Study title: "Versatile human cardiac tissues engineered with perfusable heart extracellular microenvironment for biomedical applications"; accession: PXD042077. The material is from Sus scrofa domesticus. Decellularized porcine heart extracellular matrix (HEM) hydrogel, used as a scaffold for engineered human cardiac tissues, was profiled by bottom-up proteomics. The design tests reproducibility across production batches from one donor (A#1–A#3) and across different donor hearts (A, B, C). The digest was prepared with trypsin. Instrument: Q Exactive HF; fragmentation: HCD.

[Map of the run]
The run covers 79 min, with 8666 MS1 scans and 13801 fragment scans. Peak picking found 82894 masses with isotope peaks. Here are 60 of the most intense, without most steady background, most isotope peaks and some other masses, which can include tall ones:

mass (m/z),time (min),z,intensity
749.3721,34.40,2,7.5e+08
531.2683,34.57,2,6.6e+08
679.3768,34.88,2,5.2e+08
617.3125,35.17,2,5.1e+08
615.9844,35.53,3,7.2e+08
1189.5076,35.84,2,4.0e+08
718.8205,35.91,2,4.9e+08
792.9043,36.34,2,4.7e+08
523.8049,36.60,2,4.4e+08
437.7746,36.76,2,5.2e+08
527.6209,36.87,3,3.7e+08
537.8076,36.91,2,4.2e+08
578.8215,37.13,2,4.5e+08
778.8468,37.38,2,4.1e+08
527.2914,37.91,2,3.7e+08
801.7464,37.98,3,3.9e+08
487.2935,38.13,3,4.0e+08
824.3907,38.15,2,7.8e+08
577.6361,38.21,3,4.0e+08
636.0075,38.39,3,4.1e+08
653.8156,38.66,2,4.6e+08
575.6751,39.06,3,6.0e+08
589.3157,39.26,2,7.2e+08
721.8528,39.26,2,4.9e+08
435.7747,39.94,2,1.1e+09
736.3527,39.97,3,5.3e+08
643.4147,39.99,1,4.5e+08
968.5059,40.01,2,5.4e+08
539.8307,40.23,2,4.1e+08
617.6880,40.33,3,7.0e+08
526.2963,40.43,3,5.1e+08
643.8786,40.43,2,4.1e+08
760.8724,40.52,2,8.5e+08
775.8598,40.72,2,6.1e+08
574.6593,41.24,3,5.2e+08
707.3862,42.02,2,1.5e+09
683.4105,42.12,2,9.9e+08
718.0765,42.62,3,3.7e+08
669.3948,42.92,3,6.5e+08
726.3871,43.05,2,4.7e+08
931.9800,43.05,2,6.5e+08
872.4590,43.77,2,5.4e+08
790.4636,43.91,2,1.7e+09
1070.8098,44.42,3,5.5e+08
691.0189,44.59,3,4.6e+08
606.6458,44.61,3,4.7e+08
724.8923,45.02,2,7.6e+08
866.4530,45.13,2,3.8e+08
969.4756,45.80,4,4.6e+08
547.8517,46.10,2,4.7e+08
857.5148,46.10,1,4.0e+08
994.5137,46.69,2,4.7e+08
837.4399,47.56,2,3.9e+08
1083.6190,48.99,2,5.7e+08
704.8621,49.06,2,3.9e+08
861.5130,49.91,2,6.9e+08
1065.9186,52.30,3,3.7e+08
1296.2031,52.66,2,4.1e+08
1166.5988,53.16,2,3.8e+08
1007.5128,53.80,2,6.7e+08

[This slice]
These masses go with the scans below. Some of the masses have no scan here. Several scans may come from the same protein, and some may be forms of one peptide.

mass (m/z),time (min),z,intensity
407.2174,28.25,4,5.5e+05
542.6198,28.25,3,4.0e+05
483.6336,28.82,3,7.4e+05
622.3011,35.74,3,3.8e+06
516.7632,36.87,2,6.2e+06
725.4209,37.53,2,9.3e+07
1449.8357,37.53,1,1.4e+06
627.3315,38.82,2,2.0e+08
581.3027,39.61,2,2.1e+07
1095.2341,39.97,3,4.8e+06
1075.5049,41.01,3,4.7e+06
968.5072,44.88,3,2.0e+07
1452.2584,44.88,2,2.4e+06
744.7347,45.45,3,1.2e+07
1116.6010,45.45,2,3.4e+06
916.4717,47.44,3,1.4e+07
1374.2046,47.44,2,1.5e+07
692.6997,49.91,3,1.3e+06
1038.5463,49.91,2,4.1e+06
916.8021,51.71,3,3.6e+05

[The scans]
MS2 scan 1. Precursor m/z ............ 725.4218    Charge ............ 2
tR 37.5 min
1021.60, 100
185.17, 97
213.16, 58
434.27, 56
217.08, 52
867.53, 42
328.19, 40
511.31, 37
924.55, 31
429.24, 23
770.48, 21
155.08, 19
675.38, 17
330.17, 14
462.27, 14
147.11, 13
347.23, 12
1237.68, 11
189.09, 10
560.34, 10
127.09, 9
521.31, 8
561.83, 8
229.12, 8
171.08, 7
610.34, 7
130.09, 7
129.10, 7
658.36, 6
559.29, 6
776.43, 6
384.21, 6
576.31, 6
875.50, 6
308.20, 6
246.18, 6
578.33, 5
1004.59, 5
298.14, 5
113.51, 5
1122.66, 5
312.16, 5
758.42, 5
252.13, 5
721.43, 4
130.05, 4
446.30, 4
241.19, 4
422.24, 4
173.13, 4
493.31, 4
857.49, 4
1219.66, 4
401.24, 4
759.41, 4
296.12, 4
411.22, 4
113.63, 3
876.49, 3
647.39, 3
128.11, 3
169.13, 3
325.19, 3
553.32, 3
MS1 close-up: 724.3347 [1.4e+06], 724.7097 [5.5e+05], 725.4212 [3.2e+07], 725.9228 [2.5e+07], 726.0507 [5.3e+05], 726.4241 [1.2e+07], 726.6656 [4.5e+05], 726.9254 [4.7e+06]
Peak annotations: y(1) +K (147.11), y(2) +V (246.18), y(3) +T (347.23), y(4) +V (446.30), y(5) +N (560.34), y(7) +PI (770.48), y(8) +P (867.53), y(8)²⁺ (434.27), y(9) +G (924.55), y(10) +P (1021.60), y(10)²⁺ (511.31), y(11) +T (1122.66), y(11)²⁺ (561.83), y(12) +D (1237.68), b(2) +VL (213.16), b(3) +D (328.19), b(4) +T (429.24), y(1)-H2O (129.10), y(1)-NH3 (130.09), y(12)-H2O (1219.66), y(12)-H2O²⁺ (610.34), b(4)-H2O (411.22), b(8)-H2O (759.41), a(2) (185.17), a(4) (401.24), internal-PG-CO (127.09), internal-PG (155.08), internal-DT-CO (189.09), internal-DT (217.08), internal-LD (229.12), internal-PGP (252.13), internal-PPI (308.20), internal-LDT-H2O (312.16), internal-PIN (325.19), internal-LDT (330.17), internal-PPIN (422.24), internal-PGPPI (462.27), internal-PGPPIN (576.31)
Possible identities:
1. VLDTPGPPINVTVK, 99%
Protein: Titin (A0A8D0P1X1)

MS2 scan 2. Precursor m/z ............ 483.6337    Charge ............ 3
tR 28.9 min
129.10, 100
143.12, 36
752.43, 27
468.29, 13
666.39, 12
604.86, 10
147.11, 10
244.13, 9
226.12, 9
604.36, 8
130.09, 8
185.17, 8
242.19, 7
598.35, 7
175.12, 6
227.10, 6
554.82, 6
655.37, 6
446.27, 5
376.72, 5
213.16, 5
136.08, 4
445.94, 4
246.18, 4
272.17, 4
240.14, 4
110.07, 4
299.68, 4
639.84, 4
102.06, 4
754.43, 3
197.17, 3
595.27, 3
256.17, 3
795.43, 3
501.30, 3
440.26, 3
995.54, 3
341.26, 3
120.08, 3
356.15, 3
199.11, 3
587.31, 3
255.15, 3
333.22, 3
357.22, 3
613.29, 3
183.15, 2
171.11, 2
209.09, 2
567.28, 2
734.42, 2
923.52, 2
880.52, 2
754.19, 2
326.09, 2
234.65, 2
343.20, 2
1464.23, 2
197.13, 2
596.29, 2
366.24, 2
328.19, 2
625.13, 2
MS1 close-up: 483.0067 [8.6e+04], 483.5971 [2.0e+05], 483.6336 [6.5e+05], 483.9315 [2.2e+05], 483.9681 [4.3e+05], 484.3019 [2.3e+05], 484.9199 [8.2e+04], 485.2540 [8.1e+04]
Peak annotations: y(1) +K (147.11), y(2) +V (246.18), y(3) +S (333.22), y(5) +PA (501.30), y(6) +P (598.35), y(6)²⁺ (299.68), y(7) +G (655.37), y(7)²⁺ (328.19), y(8) +P (752.43), y(8)²⁺ (376.72), y(9) +K (880.52), y(10) +D (995.54), y(11)²⁺ +L (554.82), y(12)²⁺ +V (604.36), y(13)³⁺ +K (445.94), b(2) +LK (242.19), b(3) +V (341.26), y(1)-H2O (129.10), y(1)-NH3 (130.09), y(8)-H2O (734.42), internal-LDK (357.22), y(13)³⁺+i (446.27), y(12)²⁺+i (604.86)
Possible identities:
1. LKVLDKPGPPASVK, 99%
Protein: Titin (A0A8D0P1X1)

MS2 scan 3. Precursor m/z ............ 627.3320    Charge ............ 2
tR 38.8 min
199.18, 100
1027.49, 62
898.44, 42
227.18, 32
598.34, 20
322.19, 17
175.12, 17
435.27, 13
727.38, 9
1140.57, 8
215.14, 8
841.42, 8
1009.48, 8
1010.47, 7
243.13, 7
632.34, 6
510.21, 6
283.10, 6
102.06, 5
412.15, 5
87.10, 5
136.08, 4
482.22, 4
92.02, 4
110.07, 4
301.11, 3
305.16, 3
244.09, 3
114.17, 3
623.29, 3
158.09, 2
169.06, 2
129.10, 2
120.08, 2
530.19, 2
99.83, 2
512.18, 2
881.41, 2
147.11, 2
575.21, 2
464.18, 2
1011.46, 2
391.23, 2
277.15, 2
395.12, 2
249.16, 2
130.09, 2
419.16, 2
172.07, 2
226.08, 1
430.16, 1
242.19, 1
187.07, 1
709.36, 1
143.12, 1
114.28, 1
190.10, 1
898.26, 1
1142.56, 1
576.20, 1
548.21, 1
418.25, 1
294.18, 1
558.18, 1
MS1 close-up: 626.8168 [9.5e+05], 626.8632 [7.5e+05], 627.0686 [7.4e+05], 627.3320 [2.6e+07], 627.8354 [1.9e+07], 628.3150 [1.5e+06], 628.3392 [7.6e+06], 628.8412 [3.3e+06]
Peak annotations: y(1) +R (175.12), y(2) +F (322.19), y(3) +I (435.27), y(4) +Y (598.34), y(5) +E (727.38), y(6) +N (841.42), y(7) +G (898.44), y(8) +E (1027.49), y(9) +I (1140.57), b(2) +LI (227.18), y(1)-NH3 (158.09), y(2)-NH3 (305.16), y(3)-NH3 (418.25), y(5)-H2O (709.36), y(7)-NH3 (881.41), y(8)-H2O (1009.48), y(8)-NH3 (1010.47), a(2) (199.18), internal-EG-H2O (169.06), internal-GN (172.07), internal-EG (187.07), internal-IE-CO (215.14), internal-NE-H2O (226.08), internal-IE (243.13), internal-NE (244.09), internal-YI-CO (249.16), internal-YI (277.15), internal-EGN-H2O (283.10), internal-EGN (301.11), internal-EGNE (430.16), internal-GNEY (464.18), E immonium (102.06), F immonium (120.08), Y immonium (136.08)
Possible identities:
1. LIEGNEYIFR, 50%
2. LLEGNEYIFR, 50%
These differ only by I and L, which have the same mass.
Protein: Titin (A0A8D0P1X1)

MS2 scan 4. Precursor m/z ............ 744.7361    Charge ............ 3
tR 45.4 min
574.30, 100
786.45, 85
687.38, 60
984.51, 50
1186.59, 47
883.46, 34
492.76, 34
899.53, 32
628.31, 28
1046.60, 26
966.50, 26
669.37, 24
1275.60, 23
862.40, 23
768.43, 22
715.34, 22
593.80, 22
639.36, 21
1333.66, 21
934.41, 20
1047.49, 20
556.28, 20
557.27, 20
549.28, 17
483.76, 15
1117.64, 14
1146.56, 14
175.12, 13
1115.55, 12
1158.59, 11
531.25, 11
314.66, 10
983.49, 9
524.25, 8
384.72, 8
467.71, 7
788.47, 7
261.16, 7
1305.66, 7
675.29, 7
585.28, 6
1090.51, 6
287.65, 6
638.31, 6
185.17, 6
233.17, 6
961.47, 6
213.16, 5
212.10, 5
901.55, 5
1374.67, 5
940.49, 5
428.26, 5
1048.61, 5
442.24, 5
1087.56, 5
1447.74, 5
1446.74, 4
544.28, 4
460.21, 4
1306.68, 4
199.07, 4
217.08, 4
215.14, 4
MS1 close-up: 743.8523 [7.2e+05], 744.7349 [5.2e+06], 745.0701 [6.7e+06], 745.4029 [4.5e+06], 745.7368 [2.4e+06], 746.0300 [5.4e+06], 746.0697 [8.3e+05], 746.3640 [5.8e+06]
Peak annotations: y(1) +R (175.12), y(5) (574.30), y(5)²⁺ (287.65), y(6) +I (687.38), y(7) +V (786.45), y(8) +L (899.53), y(9) +F (1046.60), y(10) +A (1117.64), b(5) (556.28), b(6) +L (669.37), b(7) +V (768.43), b(7)²⁺ (384.72), b(8) +D (883.46), b(8)²⁺ (442.24), b(9) +T (984.51), b(9)²⁺ (492.76), b(10) +M (1115.55), b(11) +A (1186.59), b(11)²⁺ (593.80), b(12) +F (1333.66), b(13) +L (1446.74), y(4)-NH3 (460.21), y(5)-NH3 (557.27), b(9)-H2O (966.50), b(9)-H2O²⁺ (483.76), b(10)-H2O²⁺ (549.28), b(11)-NH3²⁺ (585.28), a(10) (1087.56), a(11) (1158.59), a(12) (1305.66), internal-LV-CO (185.17), internal-DT-H2O (199.07), internal-PN (212.10), internal-LV (213.16), internal-DT (217.08), internal-FL-CO (233.17), internal-FL (261.16), b(13)+i (1447.74)
Possible identities:
1. RGQVDLVDTMAFLVIPNSTR, 99%
Protein: Titin (A0A8D0P1X1)

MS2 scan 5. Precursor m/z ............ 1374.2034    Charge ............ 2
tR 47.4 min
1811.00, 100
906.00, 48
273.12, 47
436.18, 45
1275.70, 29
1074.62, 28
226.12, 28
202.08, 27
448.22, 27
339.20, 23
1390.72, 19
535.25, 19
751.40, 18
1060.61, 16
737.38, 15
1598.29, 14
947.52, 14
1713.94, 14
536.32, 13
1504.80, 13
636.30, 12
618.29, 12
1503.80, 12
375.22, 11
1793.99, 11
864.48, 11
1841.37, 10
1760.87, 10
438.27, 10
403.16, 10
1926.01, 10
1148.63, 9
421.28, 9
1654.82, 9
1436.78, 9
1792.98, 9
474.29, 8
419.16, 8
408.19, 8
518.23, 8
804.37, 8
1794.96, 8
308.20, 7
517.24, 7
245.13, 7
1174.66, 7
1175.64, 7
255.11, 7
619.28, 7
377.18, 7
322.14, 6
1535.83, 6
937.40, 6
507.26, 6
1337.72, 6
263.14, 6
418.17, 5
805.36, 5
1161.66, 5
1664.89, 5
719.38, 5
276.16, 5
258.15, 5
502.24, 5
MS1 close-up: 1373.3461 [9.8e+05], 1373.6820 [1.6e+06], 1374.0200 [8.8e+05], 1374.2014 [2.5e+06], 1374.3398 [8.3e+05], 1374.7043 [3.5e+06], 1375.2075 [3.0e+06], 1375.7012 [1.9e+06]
Peak annotations: y(2) +EK (276.16), y(3) +V (375.22), y(4) +V (474.29), y(6) +NY (751.40), y(7) +I (864.48), y(9) +PI (1074.62), y(10) +S (1161.66), y(12) +GG (1275.70), y(13) +D (1390.72), y(14) +I (1503.80), y(16) +PI (1713.94), y(17) +P (1811.00), y(17)²⁺ (906.00), y(18) +D (1926.01), b(2) +NS (202.08), b(3) +A (273.12), b(4) +Y (436.18), b(5) +V (535.25), b(6) +T (636.30), b(8) +WD (937.40), y(2)-H2O (258.15), y(17)-H2O (1792.98), y(17)-NH3 (1793.99), b(3)-H2O (255.11), b(4)-H2O (418.17), b(4)-NH3 (419.16), b(5)-H2O (517.24), b(5)-NH3 (518.23), b(6)-H2O (618.29), b(7)-H2O (804.37), b(7)-NH3 (805.36), a(3) (245.13), a(4) (408.19), a(5) (507.26), internal-YV (263.14), internal-PPI (308.20), internal-SAY (322.14), internal-NYV (377.18), internal-PPII (421.28), internal-PIIN (438.27), y(14)+i (1504.80)
Possible identities:
1. NSAYVTWDPPIIDGGSPIINYVVEK, 99%
Protein: Titin (A0A8D0P1X1)

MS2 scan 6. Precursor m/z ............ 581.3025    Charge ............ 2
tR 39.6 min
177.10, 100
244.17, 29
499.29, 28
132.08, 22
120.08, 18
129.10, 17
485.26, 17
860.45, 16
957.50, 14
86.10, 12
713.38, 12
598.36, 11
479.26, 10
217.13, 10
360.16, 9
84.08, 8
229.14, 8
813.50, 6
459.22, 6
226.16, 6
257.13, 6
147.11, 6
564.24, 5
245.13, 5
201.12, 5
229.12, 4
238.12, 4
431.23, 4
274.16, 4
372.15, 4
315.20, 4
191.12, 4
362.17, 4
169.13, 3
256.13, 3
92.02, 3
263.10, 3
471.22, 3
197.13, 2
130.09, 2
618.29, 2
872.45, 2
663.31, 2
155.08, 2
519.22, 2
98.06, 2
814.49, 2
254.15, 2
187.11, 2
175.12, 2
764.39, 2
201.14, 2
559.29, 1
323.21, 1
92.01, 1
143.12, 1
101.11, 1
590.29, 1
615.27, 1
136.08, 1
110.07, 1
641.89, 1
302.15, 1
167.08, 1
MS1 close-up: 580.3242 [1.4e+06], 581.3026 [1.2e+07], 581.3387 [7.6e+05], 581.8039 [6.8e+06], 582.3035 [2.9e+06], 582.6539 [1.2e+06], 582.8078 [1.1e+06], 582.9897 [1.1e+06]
Peak annotations: y(1) +K (147.11), y(2) +P (244.17), y(3) +A (315.20), y(5) +PS (499.29), y(6) +V (598.36), y(7) +D (713.38), y(8) +F (860.45), y(9) +P (957.50), y(9)²⁺ (479.26), b(2) +[Carbamidomethyl]-FP (302.15), b(4) +FD (564.24), b(5) +V (663.31), y(1)-H2O (129.10), y(1)-NH3 (130.09), y(2)-H2O (226.16), a(1) (177.10), a(2) (274.16), internal-VP-CO (169.13), internal-VP (197.13), internal-PF-CO (217.13), internal-PSA-H2O (238.12), internal-PF (245.13), internal-PSA (256.13), internal-FD (263.10), internal-PFD (360.16), internal-FDV (362.17), internal-PFDV (459.22), K-NH3 immonium (84.08), K immonium (101.11), F immonium (120.08)
Possible identities:
1. [Carbamidomethyl]-FPFDVPSAPK, 85%
Protein: Titin (A0A8D0P1X1)

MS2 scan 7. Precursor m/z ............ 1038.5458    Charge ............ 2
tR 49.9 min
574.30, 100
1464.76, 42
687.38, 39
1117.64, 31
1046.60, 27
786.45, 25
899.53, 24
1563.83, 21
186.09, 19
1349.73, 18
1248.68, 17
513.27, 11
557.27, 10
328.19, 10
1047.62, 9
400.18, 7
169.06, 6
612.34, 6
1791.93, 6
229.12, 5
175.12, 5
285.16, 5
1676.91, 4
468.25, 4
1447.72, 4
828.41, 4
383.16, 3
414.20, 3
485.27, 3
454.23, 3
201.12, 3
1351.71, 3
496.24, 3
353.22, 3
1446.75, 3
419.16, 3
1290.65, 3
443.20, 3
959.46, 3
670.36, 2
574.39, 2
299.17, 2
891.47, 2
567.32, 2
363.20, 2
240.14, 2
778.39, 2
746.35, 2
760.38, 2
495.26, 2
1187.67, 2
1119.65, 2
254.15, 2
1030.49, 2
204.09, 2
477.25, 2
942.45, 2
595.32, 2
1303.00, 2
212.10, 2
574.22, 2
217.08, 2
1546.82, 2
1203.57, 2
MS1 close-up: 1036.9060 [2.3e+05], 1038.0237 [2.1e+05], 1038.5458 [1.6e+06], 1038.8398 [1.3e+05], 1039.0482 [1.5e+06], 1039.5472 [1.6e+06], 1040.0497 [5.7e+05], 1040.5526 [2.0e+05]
Against scan 4, the neutral mass is about 156.11 Da lighter. Recurring here: scan 4's y(1), y(5), y(6), y(7), y(8), y(9) and y(10). Shifted by that mass: scan 4's b(5) to 400.18 (b(4) here), b(6) to 513.27 (b(5) here), b(7) to 612.34 (b(6) here), b(9) to 828.41 (b(8) here), b(11) to 1030.49 (b(10) here).
Peak annotations: y(1) +R (175.12), y(3) +ST (363.20), y(4) +N (477.25), y(5) +P (574.30), y(6) +I (687.38), y(7) +V (786.45), y(8) +L (899.53), y(9) +F (1046.60), y(10) +A (1117.64), y(11) +M (1248.68), y(12) +T (1349.73), y(13) +D (1464.76), y(14) +V (1563.83), y(15) +L (1676.91), y(16) +D (1791.93), b(2) +GQ (186.09), b(3) +V (285.16), b(4) +D (400.18), b(5) +L (513.27), b(6) +V (612.34), b(8) +DT (828.41), b(10) +MA (1030.49), b(12) +FL (1290.65), y(5)-NH3 (557.27), y(6)-NH3 (670.36), y(13)-H2O (1446.75), y(13)-NH3 (1447.72), b(2)-NH3 (169.06), b(4)-NH3 (383.16), b(5)-H2O (495.26), b(5)-NH3 (496.24), a(5) (485.27), internal-DL-CO (201.12), internal-PN (212.10), internal-DT (217.08), internal-DL (229.12), internal-VDL (328.19), internal-DTMA (419.16)
Possible identities:
1. GQVDLVDTMAFLVIPNSTR, 99%
Protein: Titin (A0A8D0P1X1)

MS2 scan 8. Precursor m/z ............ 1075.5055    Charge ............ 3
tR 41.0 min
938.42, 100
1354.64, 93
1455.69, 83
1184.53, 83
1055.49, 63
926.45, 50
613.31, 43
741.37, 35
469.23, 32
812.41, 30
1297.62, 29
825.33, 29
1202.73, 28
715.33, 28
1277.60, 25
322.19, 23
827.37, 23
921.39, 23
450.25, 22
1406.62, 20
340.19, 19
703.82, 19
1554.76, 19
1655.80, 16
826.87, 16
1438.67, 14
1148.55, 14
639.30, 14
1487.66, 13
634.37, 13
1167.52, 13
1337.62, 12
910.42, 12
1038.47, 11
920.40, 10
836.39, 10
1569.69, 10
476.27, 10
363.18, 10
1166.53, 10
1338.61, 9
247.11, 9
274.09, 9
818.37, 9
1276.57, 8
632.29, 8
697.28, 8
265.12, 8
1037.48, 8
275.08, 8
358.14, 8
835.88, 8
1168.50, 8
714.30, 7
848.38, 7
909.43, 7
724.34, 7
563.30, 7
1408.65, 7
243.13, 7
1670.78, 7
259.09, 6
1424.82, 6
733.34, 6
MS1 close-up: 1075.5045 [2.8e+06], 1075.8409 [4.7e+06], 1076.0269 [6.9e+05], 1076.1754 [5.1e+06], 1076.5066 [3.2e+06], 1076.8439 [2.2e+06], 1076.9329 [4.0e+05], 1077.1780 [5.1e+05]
Peak annotations: y(2) +FR (322.19), y(3) +Q (450.25), y(4) +Y (613.31), y(5) +Q (741.37), y(6) +A (812.41), y(7) +N (926.45), y(8) +E (1055.49), y(9) +E (1184.53), y(10) +L (1297.62), y(11) +G (1354.64), y(12) +T (1455.69), y(13) +V (1554.76), y(14) +T (1655.80), b(2) +C[Carbamidomethyl]N (275.08), b(6) (697.28), b(7) +Q (825.33), b(8) +I (938.42), b(10) +PL (1148.55), b(11) +E (1277.60), b(11)²⁺ (639.30), b(12)²⁺ +E (703.82), b(14)²⁺ +YT (835.88), y(5)-NH3 (724.34), y(7)-NH3 (909.43), y(8)-H2O (1037.48), y(8)-NH3 (1038.47), y(9)-H2O (1166.53), y(9)-NH3 (1167.52), y(11)-NH3 (1337.62), y(12)-NH3 (1438.67), b(8)-H2O (920.40), b(8)-NH3 (921.39), b(14)-H2O²⁺ (826.87), b(14)-NH3²⁺ (827.37), a(8) (910.42), internal-LE (243.13), internal-YT-H2O (247.11), internal-EE (259.09), internal-YT (265.12), internal-PLE (340.19), internal-PHQ (363.18), internal-PLEE (469.23), internal-PLEEY (632.29), internal-PLEEYT (733.34)
Possible identities:
1. C[Carbamidomethyl]NTSPHQIPLEEYTVTGLEENAQYQFR, 99%
Protein: Titin (A0A8D0P1X1)

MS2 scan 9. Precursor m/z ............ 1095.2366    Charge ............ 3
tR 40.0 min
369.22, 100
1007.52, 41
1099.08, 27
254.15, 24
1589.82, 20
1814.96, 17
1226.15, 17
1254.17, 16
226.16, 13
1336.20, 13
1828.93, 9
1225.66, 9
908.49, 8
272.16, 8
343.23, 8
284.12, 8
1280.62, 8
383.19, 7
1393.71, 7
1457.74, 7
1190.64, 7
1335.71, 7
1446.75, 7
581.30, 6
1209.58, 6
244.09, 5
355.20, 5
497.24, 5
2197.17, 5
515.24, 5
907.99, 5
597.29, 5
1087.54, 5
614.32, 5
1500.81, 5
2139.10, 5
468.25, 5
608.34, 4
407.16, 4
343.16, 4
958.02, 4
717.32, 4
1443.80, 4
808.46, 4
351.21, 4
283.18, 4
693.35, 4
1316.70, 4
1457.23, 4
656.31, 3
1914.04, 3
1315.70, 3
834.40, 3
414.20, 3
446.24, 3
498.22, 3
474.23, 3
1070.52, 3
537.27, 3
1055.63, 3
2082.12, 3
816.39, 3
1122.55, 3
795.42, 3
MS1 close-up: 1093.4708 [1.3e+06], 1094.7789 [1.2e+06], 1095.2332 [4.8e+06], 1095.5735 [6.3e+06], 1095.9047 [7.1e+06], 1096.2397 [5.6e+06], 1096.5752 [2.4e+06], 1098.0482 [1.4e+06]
Peak annotations: y(3) +PPR (369.22), y(5) +PD (581.30), y(9) (1007.52), y(10) +D (1122.55), y(11) +S (1209.58), y(12) +A (1280.62), y(13) +L (1393.71), y(15) +PV (1589.82), y(15)²⁺ (795.42), y(17) +PK (1814.96), y(17)²⁺ (907.99), y(18) +V (1914.04), y(21) +PAD (2197.17), y(21)²⁺ (1099.08), y(24)²⁺ +PGV (1225.66), y(25)²⁺ +G (1254.17), y(26)²⁺ +Y (1335.71), y(28)²⁺ +NE (1457.23), b(3) +VTA (272.16), b(6) +VNE (614.32), b(8) +YG (834.40), b(11) +PGV (1087.54), y(3)-H2O (351.21), y(20)-H2O (2082.12), b(3)-H2O (254.15), b(5)-NH3 (468.25), b(6)-NH3 (597.29), b(8)-H2O (816.39), b(11)-NH3 (1070.52), internal-PK (226.16), internal-NE (244.09), internal-PAD (284.12), internal-VNE (343.16), internal-VPAD (383.19), internal-NEY (407.16), internal-AVNE (414.20), internal-PGVPAD (537.27), internal-PADVPK (608.34), y(17)²⁺+i (908.49), y(24)²⁺+i (1226.15), y(28)²⁺+i (1457.74)
Possible identities:
1. VTAVNEYGPGVPADVPKPVLASDPLSEPDPPR, 99%
Protein: Titin (A0A8D0P1X1)

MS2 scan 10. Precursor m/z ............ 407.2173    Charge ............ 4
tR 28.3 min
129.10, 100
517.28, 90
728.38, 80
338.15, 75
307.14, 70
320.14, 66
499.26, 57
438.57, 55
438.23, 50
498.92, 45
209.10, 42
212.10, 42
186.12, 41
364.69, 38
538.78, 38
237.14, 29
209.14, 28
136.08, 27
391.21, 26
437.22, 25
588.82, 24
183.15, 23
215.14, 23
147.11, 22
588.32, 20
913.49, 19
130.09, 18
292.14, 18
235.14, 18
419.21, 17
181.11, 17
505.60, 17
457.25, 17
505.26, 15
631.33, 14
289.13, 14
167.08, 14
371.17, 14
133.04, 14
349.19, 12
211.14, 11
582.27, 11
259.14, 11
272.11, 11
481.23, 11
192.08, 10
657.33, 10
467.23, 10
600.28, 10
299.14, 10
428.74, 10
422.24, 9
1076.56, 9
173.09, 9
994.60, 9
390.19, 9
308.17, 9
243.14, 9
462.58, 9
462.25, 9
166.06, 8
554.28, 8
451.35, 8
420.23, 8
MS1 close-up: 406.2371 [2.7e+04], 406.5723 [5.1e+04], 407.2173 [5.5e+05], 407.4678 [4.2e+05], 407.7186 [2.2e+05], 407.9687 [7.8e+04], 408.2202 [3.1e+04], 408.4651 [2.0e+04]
Peak annotations: y(1) +K (147.11), y(2) +C[Carbamidomethyl] (307.14), y(3) +I (420.23), y(4) +P (517.28), y(4)²⁺ (259.14), y(5) +N (631.33), y(6) +P (728.38), y(6)²⁺ (364.69), y(7)²⁺ +K (428.74), y(8) +G (913.49), y(8)²⁺ (457.25), y(9) +Y (1076.56), y(9)²⁺ (538.78), y(10)²⁺ +V (588.32), y(11)³⁺ +H (438.23), b(2) +IE (243.14), y(1)-H2O (129.10), y(1)-NH3 (130.09), y(2)-H2O (289.13), a(2) (215.14), internal-AHV (308.17), internal-EAH-H2O (320.14), internal-EAH (338.15), internal-YGK (349.19), internal-PIC[Carbamidomethyl] (371.17), internal-PNPI (422.24), internal-EAHV (437.22), internal-PNPIC[Carbamidomethyl] (582.27), C(cam) immonium (133.04), Y immonium (136.08), y(11)³⁺+i (438.57), y(10)²⁺+i (588.82)
Possible identities:
1. IEAHVYGKPNPIC[Carbamidomethyl]K, 99%
Protein: Titin (A0A8D0P1X1)

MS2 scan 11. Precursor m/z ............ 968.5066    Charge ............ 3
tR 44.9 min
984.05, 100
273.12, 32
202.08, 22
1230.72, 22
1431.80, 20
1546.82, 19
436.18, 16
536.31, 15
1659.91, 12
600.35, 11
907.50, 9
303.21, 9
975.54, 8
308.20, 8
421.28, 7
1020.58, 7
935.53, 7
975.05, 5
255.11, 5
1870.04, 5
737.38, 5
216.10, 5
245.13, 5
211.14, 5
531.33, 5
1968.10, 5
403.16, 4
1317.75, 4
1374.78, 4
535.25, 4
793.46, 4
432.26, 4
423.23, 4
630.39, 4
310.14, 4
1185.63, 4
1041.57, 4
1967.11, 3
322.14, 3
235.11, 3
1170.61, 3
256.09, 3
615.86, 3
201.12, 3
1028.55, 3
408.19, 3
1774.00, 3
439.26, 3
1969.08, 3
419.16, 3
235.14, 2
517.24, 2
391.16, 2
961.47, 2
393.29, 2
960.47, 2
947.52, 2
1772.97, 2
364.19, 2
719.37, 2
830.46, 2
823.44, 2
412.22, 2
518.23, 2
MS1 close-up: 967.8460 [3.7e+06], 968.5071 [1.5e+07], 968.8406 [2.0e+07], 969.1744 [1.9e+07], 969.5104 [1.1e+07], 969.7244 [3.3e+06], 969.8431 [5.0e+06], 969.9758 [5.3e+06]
Against scan 5, the neutral mass is about 156.11 Da heavier. Recurring here: that scan's b(2), b(3), b(4) and b(5). Moved by the same mass: scan 5's y(2) to 432.26 (y(3) here), y(3) to 531.33 (y(4) here), y(4) to 630.39 (y(5) here), y(6) to 907.50 (y(7) here), y(7) to 1020.58 (y(8) here).
Peak annotations: y(2) +KR (303.21), y(3) +E (432.26), y(4) +V (531.33), y(5) +V (630.39), y(6) +Y (793.46), y(7) +N (907.50), y(8) +I (1020.58), y(10) +PI (1230.72), y(10)²⁺ (615.86), y(11) +S (1317.75), y(12) +G (1374.78), y(13) +G (1431.80), y(14) +D (1546.82), y(15) +I (1659.91), y(15)²⁺ (830.46), y(17) +PI (1870.04), y(17)²⁺ (935.53), y(18) +P (1967.11), y(18)²⁺ (984.05), y(19)²⁺ +D (1041.57), b(2) +NS (202.08), b(3) +A (273.12), b(4) +Y (436.18), b(5) +V (535.25), y(18)-H2O²⁺ (975.05), y(18)-NH3²⁺ (975.54), b(3)-H2O (255.11), b(3)-NH3 (256.09), b(4)-NH3 (419.16), b(5)-H2O (517.24), b(5)-NH3 (518.23), a(3) (245.13), a(4) (408.19), internal-VT (201.12), internal-PI (211.14), internal-AY (235.11), internal-PPI (308.20), internal-DPP (310.14), internal-SAY (322.14), internal-YVT (364.19), internal-PPII (421.28), internal-DPPI (423.23), internal-PIID (439.26), internal-PPIID (536.31), y(18)+i (1968.10)
Possible identities:
1. NSAYVTWDPPIIDGGSPIINYVVEKR, 99%
Protein: Titin (A0A8D0P1X1)

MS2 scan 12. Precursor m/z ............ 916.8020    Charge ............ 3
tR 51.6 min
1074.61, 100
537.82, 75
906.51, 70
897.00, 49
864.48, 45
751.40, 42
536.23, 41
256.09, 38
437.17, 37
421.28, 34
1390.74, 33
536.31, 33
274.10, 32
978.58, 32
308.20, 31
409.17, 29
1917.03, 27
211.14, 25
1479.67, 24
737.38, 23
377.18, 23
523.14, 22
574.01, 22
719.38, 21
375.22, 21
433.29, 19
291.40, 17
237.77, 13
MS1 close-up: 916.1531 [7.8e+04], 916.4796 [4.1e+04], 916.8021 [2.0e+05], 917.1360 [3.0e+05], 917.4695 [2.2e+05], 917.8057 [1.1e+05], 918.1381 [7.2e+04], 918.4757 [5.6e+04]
Against scan 5, the neutral mass is about 0.99 Da heavier. Shared peaks include that scan's y(3), y(6), y(7), y(9) and y(13). Shifted by that mass: that scan's b(4) to 437.17, b(5) to 536.23.
Peak annotations: y(3) +VEK (375.22), y(6) +NYV (751.40), y(7) +I (864.48), y(9) +PI (1074.61), y(9)²⁺ (537.82), y(13) (1390.74), b(3) +N[Deamidated]SA (274.10), b(4) +Y (437.17), b(5) +V (536.23), y(17)-H2O²⁺ (897.00), b(3)-H2O (256.09), a(4) (409.17), internal-PI (211.14), internal-PPI (308.20), internal-NYV (377.18), internal-PPII (421.28), internal-PPIID (536.31)
Possible identities:
1. N[Deamidated]SAYVTWDPPIIDGGSPIINYVVEK, 90%
Protein: Titin (A0A8D0P1X1)

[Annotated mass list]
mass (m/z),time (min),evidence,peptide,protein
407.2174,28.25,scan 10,IEAHVYGKPNPIC[Carbamidomethyl]K,Titin (A0A8D0P1X1)
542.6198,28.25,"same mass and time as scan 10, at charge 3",IEAHVYGKPNPIC[Carbamidomethyl]K,Titin (A0A8D0P1X1)
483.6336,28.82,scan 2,LKVLDKPGPPASVK,Titin (A0A8D0P1X1)
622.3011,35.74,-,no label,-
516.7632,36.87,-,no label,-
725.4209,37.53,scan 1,VLDTPGPPINVTVK,Titin (A0A8D0P1X1)
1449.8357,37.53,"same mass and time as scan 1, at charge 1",VLDTPGPPINVTVK,Titin (A0A8D0P1X1)
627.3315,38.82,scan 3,LIEGNEYIFR (I or L uncertain),Titin (A0A8D0P1X1)
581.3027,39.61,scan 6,[Carbamidomethyl]-FPFDVPSAPK,Titin (A0A8D0P1X1)
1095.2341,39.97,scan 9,VTAVNEYGPGVPADVPKPVLASDPLSEPDPPR,Titin (A0A8D0P1X1)
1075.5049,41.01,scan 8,C[Carbamidomethyl]NTSPHQIPLEEYTVTGLEENAQYQFR,Titin (A0A8D0P1X1)
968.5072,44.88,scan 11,NSAYVTWDPPIIDGGSPIINYVVEKR,Titin (A0A8D0P1X1)
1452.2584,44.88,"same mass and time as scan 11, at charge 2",NSAYVTWDPPIIDGGSPIINYVVEKR,Titin (A0A8D0P1X1)
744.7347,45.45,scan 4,RGQVDLVDTMAFLVIPNSTR,Titin (A0A8D0P1X1)
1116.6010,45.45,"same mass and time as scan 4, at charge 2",RGQVDLVDTMAFLVIPNSTR,Titin (A0A8D0P1X1)
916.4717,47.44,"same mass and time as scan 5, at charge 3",NSAYVTWDPPIIDGGSPIINYVVEK,Titin (A0A8D0P1X1)
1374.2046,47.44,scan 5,NSAYVTWDPPIIDGGSPIINYVVEK,Titin (A0A8D0P1X1)
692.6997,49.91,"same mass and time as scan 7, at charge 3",GQVDLVDTMAFLVIPNSTR,Titin (A0A8D0P1X1)
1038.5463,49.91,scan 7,GQVDLVDTMAFLVIPNSTR,Titin (A0A8D0P1X1)
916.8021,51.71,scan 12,N[Deamidated]SAYVTWDPPIIDGGSPIINYVVEK,Titin (A0A8D0P1X1)

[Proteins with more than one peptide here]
- Scans 1, 2, 3, 4, 5, 6, 7, 8, 9, 10, 11 and 12: 11 peptides of Titin (A0A8D0P1X1). These scans cover residues 11968-11977, 12259-12278, 12380-12411, 12526-12539, 12695-12704, 12847-12873, 12991-13004, 13391-13404 and 13409-13434 of its 27034 residues.